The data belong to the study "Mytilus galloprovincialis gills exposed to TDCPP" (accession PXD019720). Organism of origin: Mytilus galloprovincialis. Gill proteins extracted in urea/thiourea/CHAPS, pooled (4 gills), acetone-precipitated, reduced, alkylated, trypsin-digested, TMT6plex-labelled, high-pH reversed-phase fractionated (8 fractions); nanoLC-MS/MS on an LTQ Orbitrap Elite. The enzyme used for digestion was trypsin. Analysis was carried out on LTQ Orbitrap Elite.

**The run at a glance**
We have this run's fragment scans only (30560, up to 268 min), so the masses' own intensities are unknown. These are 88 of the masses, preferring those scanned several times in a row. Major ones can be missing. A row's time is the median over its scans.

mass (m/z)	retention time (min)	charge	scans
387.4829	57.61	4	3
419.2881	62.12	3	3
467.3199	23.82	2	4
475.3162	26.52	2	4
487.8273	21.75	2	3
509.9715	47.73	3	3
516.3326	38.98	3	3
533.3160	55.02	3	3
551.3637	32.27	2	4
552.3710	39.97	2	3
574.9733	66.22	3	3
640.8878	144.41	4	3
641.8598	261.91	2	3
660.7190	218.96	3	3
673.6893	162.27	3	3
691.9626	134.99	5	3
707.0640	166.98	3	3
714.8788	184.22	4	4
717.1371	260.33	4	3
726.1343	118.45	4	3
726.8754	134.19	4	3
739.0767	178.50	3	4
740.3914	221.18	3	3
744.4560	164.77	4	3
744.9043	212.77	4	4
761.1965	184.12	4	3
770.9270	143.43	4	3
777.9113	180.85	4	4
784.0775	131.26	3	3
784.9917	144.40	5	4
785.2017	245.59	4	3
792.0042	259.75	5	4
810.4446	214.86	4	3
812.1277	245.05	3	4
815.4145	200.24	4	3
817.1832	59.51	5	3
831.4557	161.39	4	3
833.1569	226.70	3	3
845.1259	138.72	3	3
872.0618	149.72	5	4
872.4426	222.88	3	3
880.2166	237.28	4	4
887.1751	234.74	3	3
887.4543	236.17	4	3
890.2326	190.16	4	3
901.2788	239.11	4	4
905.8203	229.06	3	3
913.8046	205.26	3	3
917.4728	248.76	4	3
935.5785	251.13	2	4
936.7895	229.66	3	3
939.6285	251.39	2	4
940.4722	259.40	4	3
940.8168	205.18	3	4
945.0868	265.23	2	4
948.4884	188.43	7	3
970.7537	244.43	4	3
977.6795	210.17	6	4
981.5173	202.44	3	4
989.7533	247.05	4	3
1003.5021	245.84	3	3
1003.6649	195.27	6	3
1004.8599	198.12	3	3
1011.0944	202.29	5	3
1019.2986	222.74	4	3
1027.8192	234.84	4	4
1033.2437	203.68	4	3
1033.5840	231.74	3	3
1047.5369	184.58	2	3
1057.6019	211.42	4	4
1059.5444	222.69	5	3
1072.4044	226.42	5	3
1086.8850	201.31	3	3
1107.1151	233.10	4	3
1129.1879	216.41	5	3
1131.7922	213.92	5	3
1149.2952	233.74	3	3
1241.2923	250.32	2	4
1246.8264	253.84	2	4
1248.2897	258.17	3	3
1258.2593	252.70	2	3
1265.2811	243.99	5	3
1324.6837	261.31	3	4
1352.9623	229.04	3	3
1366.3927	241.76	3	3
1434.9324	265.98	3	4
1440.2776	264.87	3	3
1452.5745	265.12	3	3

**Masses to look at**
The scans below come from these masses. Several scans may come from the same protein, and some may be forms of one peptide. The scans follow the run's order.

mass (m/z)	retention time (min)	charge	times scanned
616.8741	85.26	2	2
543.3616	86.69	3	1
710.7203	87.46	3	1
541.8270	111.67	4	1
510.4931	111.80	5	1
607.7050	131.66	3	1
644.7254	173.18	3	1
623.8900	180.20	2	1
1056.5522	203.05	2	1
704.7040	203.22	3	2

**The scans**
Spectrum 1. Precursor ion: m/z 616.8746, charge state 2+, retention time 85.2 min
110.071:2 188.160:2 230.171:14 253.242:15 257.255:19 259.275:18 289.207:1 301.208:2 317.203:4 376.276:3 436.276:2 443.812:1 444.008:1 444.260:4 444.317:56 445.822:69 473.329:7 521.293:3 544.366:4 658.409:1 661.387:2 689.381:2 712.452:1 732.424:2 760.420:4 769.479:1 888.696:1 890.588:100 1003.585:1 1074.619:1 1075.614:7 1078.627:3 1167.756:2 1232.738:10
Peptide candidates:
* (+229.16)-SFGPAAPK(+229.16), probability 0.90
Fragment matches: 230.171 intact tag; 1232.738 parent; 473.329 y2; 544.366 y3; 760.420 b6; 317.203 b1; 376.276 y1; 521.293 b3; 732.424 a6; 689.381 b5; 661.387 a5; 436.276 a2; 712.452 y5; 769.479 y6; 289.207 a1

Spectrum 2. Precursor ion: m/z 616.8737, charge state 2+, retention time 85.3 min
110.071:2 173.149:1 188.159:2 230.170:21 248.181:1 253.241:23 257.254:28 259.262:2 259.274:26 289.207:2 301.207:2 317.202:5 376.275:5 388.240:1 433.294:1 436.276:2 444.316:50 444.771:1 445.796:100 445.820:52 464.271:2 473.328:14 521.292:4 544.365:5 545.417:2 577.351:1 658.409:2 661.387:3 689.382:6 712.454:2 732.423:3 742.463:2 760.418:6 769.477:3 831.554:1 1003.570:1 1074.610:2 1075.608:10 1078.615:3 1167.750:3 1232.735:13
The same precursor as scan 1 and at about the same time. The peaks in common include that scan's b3, b5, b6, y1, y2, y3, y5 and y6.
Peptide candidates:
* (+229.16)-SFGPAAPK(+229.16), probability 0.90
Fragment matches: 230.170 intact tag; 473.328 y2; 1232.735 parent; 760.418 b6; 689.382 b5; 317.202 b1; 376.275 y1; 544.365 y3; 521.292 b3; 661.387 a5; 732.423 a6; 769.477 y6; 289.207 a1; 464.271 b2; 712.454 y5; 436.276 a2

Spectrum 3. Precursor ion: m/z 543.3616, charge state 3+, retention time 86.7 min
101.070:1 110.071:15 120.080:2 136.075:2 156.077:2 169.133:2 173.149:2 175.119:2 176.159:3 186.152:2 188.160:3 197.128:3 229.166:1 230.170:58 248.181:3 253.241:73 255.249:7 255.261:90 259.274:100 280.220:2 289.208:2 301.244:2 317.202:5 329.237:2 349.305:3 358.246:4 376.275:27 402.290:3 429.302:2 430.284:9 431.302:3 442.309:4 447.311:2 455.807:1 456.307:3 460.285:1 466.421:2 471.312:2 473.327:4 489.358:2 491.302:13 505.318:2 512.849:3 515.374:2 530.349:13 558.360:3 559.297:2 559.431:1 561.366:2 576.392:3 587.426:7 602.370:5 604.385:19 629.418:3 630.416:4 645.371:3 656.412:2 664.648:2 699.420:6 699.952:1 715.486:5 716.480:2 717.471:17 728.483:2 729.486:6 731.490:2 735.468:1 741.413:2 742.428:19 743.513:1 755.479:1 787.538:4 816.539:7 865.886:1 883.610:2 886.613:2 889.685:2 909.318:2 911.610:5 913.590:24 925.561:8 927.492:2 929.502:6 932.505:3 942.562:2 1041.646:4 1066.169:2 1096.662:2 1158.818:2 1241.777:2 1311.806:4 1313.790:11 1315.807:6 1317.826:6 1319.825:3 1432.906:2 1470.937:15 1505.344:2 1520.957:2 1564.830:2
Peptide candidates:
* (+229.16)-K(+229.16)QPVIIDK(+229.16), probability 0.99
Fragment matches: 230.170 intact tag; 376.275 y1; 913.590 y6; 604.385 y3; 717.471 y4; 491.302 y2; 587.426 b1; 816.539 y5; 911.610 b4; 715.486 b2; 1041.646 y7; 358.246 b2(2+); 512.849 b5(2+); 456.307 b4(2+); 883.610 a4; 559.431 a1; 101.070 immonium Q

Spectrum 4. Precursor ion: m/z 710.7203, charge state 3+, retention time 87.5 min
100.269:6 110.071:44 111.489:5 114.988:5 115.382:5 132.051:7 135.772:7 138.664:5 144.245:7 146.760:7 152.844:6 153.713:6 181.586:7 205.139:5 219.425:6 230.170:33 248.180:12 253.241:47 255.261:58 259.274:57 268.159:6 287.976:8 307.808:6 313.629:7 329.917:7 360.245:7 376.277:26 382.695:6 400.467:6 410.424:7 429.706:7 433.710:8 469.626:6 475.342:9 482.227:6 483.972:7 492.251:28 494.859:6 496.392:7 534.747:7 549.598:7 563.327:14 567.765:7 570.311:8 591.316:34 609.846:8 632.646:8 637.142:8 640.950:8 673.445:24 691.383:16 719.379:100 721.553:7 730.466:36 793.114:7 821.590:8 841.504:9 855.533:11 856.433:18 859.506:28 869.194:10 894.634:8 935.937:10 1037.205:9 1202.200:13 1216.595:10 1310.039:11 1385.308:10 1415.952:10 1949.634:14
Peptide candidates:
* (+229.16)-MMVQHNTTVEGPTVK(+229.16), probability 0.99
Fragment matches: 719.379 b4; 110.071 immonium H; 730.466 y5; 591.316 b3; 230.170 intact tag; 859.506 y6; 492.251 b2; 376.277 y1; 673.445 y4; 856.433 b5; 691.383 a4; 563.327 a3; 841.504 y6-18; 475.342 y2

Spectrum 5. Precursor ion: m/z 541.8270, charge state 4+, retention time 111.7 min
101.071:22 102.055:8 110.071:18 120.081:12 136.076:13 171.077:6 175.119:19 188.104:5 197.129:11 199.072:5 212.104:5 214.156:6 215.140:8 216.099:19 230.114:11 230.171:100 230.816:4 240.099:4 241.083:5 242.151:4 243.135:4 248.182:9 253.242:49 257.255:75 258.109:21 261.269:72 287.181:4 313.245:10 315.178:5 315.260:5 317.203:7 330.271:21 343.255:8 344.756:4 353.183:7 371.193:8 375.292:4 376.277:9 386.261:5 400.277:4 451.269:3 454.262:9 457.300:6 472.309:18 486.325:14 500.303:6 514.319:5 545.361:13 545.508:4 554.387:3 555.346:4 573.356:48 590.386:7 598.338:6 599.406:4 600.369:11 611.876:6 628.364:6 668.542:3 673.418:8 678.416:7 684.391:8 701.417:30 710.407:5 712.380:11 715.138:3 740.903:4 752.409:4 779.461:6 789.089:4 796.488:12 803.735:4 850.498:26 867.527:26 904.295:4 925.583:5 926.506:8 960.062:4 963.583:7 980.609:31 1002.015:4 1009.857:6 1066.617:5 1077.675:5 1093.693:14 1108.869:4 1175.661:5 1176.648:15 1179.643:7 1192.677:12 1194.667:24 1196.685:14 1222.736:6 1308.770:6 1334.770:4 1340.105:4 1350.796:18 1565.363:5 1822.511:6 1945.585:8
Peptide candidates:
* TNK(+229.16)QIQEIIATYK(+229.16)R, probability 0.99
Fragment matches: 230.171 intact tag; 573.356 b3; 980.609 y6; 701.417 b4; 850.498 y5-17; 867.527 y5; 101.071 immonium Q; 216.099 b2; 175.119 y1; 1350.796 y9; 1093.693 y7; 545.361 a3; 136.076 immonium Y; 796.488 y4; 600.369 NK(+229.16)Q internal; 102.055 immonium E; 673.418 a4; 371.193 IQE internal; 684.391 b4-17; 353.183 IQE-18 internal; 678.416 y3-17; 963.583 y6-17; 1222.736 y8; 611.876 y8(2+); 779.461 y4-17; 188.104 a2; 199.072 b2-17; 599.406 K(+229.16)QI internal; 287.181 b3(2+); 555.346 b3-18

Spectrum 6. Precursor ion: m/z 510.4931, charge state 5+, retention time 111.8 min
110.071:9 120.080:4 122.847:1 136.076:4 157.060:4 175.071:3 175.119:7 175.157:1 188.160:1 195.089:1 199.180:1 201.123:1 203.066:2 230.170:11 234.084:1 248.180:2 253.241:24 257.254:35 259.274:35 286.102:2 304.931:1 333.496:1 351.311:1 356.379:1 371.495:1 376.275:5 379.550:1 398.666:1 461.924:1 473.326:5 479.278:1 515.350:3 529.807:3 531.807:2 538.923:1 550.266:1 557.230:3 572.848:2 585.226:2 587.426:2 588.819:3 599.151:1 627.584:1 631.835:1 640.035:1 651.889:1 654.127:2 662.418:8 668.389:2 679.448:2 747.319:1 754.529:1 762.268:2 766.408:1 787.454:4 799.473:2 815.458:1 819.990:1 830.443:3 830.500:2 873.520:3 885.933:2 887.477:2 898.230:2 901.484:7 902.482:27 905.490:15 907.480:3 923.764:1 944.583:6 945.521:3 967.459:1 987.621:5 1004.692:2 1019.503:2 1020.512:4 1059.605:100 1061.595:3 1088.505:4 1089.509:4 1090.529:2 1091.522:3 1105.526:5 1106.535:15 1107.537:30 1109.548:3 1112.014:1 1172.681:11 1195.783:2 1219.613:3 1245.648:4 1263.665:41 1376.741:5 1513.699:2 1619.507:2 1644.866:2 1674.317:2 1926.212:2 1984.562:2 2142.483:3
Peptide candidates:
* (+229.16)-K(+229.16)LEDDIISDTSGHFK(+229.16)R, probability 0.99
Fragment matches: 1059.605 b5; 1263.665 y9; 1172.681 b6; 230.170 intact tag; 110.071 immonium H; 662.418 y3-17; 175.119 y1; 944.583 b4; 1376.741 y10; 1245.648 y9-18; 120.080 immonium F; 515.350 y2-17; 873.520 y5; 588.819 y8(2+); 1061.595 y7; 587.426 b1; 679.448 y3; 799.473 y4-17

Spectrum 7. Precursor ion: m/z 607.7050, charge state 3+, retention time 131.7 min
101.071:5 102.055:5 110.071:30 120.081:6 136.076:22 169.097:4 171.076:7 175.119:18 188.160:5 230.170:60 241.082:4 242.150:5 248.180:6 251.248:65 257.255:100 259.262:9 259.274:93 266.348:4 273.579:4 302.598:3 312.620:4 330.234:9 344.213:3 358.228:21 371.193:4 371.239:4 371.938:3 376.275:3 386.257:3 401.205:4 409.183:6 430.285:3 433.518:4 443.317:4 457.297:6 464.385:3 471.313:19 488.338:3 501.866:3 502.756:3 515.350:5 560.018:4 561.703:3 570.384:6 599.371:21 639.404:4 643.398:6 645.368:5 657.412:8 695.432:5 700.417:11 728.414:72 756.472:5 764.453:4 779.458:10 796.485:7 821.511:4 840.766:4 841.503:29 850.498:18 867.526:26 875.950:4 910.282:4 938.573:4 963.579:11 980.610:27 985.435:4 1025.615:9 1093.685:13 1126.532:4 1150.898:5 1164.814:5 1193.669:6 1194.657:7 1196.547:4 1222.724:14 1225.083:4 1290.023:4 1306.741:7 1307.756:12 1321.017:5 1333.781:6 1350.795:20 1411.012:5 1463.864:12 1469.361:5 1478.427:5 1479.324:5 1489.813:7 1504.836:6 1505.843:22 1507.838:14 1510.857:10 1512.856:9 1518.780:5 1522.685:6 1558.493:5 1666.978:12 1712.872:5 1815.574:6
Compared with scan 5, this peptide measures about 343.19 Da lighter. Recurring here: scan 5's y1, y4, y5, y6, y7, y8 and y9. Shifted by that mass: that scan's b4 to 358.228 (b1 here).
Peptide candidates:
* (+229.16)-QIQEIIATYK(+229.16)R, probability 0.99
Fragment matches: 728.414 b4; 230.170 intact tag; 841.503 b5; 980.610 y6; 867.526 y5; 136.076 immonium Y; 599.371 b3; 358.228 b1; 1350.795 y9; 471.313 b2; 850.498 y5-17; 175.119 y1; 1222.724 y8; 1093.685 y7; 1463.864 y10; 963.579 y6-17; 700.417 a4; 779.458 y4-17; 1025.615 b7; 330.234 a1; 796.485 y4; 1333.781 y9-17; 101.071 immonium Q; 102.055 immonium E; 515.350 y2-17; 695.432 y3; 371.193 IQE internal; 443.317 a2

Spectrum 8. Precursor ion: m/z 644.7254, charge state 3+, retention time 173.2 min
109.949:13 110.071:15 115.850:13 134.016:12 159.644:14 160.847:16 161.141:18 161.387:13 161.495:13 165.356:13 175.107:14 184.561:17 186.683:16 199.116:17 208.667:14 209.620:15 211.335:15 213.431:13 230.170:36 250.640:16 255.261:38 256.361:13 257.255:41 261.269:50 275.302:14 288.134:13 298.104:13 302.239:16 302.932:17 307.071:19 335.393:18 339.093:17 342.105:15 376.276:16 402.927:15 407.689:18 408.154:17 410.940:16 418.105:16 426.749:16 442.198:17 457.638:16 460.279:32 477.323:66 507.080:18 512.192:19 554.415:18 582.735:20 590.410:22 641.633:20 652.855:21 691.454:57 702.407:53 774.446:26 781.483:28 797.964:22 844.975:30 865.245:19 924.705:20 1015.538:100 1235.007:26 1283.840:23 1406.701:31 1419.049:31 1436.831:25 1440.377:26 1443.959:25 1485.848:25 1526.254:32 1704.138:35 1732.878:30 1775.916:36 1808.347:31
Peptide candidates:
* (+229.16)-VMIEAGQGLITITK(+229.16), probability 0.99
Fragment matches: 1015.538 b8; 477.323 y2; 691.454 y4; 702.407 b4; 230.170 intact tag; 460.279 b2; 590.410 y3; 376.276 y1

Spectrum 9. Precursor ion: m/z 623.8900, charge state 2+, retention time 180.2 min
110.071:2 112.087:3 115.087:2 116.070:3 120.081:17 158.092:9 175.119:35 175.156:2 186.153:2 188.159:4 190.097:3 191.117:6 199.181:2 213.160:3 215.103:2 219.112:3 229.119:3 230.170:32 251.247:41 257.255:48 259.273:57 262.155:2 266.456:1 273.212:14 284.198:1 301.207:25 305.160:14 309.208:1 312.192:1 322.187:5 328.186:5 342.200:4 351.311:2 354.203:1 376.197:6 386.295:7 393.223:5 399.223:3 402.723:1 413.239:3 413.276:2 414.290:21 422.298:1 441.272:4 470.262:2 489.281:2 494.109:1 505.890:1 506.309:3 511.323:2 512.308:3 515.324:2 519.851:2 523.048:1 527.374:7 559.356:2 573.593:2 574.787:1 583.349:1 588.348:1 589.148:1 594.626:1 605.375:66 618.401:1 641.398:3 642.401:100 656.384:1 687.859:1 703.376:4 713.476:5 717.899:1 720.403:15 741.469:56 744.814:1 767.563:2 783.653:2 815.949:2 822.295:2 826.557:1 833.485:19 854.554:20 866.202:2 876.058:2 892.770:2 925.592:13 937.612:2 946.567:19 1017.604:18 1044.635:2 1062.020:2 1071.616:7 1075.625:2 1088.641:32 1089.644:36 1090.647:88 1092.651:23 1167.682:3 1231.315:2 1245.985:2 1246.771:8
Peptide candidates:
* (+229.16)-AIIDVLAFR, probability 0.99
Fragment matches: 642.401 b4; 605.375 y5; 741.469 b5; 175.119 y1; 230.170 intact tag; 301.207 b1; 414.290 b2; 854.554 b6; 833.485 y7; 946.567 y8; 120.081 immonium F; 720.403 y6; 273.212 a1; 305.160 y2-17; 925.592 b7; 158.092 y1-17; 1246.771 parent; 527.374 b3; 386.295 a2; 376.197 y3-17; 191.117 AF-28 internal; 393.223 y3; 322.187 y2; 713.476 a5; 328.186 IDV internal; 441.272 IIDV internal; 342.200 IID internal; 703.376 y6-17; 213.160 VL internal; 506.309 y4; 399.223 DVLA internal; 112.087 immonium R-17; 219.112 AF internal; 229.119 ID internal; 215.103 DV internal; 489.281 y4-17; 826.557 a6; 284.198 VLA internal; 588.348 y5-17

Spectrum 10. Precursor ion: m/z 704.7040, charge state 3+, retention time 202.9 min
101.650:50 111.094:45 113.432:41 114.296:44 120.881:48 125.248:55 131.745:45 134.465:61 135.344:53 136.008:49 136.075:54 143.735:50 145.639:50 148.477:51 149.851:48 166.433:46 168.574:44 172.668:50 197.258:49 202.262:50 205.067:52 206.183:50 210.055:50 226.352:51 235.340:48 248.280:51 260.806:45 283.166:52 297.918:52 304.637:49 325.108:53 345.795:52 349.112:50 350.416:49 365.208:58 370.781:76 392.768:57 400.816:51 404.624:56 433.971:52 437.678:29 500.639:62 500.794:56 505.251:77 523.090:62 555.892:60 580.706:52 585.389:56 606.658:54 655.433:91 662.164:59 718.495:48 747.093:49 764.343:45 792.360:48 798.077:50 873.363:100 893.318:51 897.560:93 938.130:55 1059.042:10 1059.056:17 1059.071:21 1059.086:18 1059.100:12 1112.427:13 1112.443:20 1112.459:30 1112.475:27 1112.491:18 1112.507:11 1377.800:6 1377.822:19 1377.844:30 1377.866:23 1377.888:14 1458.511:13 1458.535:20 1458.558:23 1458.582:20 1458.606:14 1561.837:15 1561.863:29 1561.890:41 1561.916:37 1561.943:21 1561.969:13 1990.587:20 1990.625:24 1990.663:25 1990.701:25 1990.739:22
Peptide candidates:
* (+229.16)-AGLLALEFYSPDTGSWR, probability 0.60
Fragment matches: 897.560 b7; 655.433 b5; 505.251 y4; 136.075 immonium Y

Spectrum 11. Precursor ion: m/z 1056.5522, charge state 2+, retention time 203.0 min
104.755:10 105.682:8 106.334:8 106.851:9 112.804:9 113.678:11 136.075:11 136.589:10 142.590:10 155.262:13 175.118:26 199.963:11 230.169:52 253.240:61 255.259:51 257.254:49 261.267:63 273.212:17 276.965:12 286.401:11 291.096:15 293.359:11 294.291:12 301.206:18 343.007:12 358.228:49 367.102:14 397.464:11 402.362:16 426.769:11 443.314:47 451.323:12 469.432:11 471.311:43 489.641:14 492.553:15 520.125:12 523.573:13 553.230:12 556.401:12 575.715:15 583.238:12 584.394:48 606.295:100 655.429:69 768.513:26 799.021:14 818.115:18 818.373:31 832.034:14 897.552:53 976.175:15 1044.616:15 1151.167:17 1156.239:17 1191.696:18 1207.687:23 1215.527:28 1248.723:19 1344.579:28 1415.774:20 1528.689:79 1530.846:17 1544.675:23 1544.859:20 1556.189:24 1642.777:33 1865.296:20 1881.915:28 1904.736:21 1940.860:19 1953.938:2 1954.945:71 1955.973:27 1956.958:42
Peptide candidates:
* (+229.16)-AGLLALEFYSPDTGSWR, probability 0.99
Fragment matches: 606.295 y5; 1528.689 y13; 655.429 b5; 897.552 b7; 230.169 intact tag; 358.228 b2; 584.394 b4; 443.314 a3; 471.311 b3; 818.373 y7; 1215.527 y10; 1344.579 y11; 768.513 b6; 175.118 y1; 1207.687 b9; 301.206 b1; 273.212 a1; 1044.616 b8; 556.401 a4; 136.075 immonium Y

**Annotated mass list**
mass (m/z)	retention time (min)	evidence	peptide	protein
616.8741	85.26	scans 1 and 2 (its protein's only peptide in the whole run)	(+229.16)-SFGPAAPK(+229.16)	Uncharacterized protein (A0A8B6GQ25) (rests on one peptide)
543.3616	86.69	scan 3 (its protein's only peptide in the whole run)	(+229.16)-K(+229.16)QPVIIDK(+229.16)	F-box protein 20 (A0A8B6FPV5) (rests on one peptide)
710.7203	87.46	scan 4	(+229.16)-MMVQHNTTVEGPTVK(+229.16)	Dipeptidyl-peptidase III (A0A8B6BU86)
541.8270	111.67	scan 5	TNK(+229.16)QIQEIIATYK(+229.16)R	a variant or close relative of Annexin (A0A8B6CAA6)
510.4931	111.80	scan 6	(+229.16)-K(+229.16)LEDDIISDTSGHFK(+229.16)R	Annexin (A0A8B6CAA6)
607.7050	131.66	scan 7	(+229.16)-QIQEIIATYK(+229.16)R	a variant or close relative of Annexin (A0A8B6CAA6)
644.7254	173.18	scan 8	(+229.16)-VMIEAGQGLITITK(+229.16)	Dipeptidyl-peptidase III (A0A8B6BU86)
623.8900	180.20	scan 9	(+229.16)-AIIDVLAFR	Annexin (A0A8B6CAA6)
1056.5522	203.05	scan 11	(+229.16)-AGLLALEFYSPDTGSWR	Dipeptidyl-peptidase III (A0A8B6BU86)
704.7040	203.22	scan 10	(+229.16)-AGLLALEFYSPDTGSWR (uncertain)	Dipeptidyl-peptidase III (A0A8B6BU86), if the peptide is right

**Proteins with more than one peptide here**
- Scans 4, 8 and 11: 3 peptides of Dipeptidyl-peptidase III (MGAL_10B063171, A0A8B6BU86). These scans cover residues 4-20, 33-46 and 126-140 of its 181 residues. Scan 10 may belong here too.
- Scans 5, 6, 7 and 9: 4 peptides of Annexin (MGAL_10B077544, A0A8B6CAA6) or of its close relatives.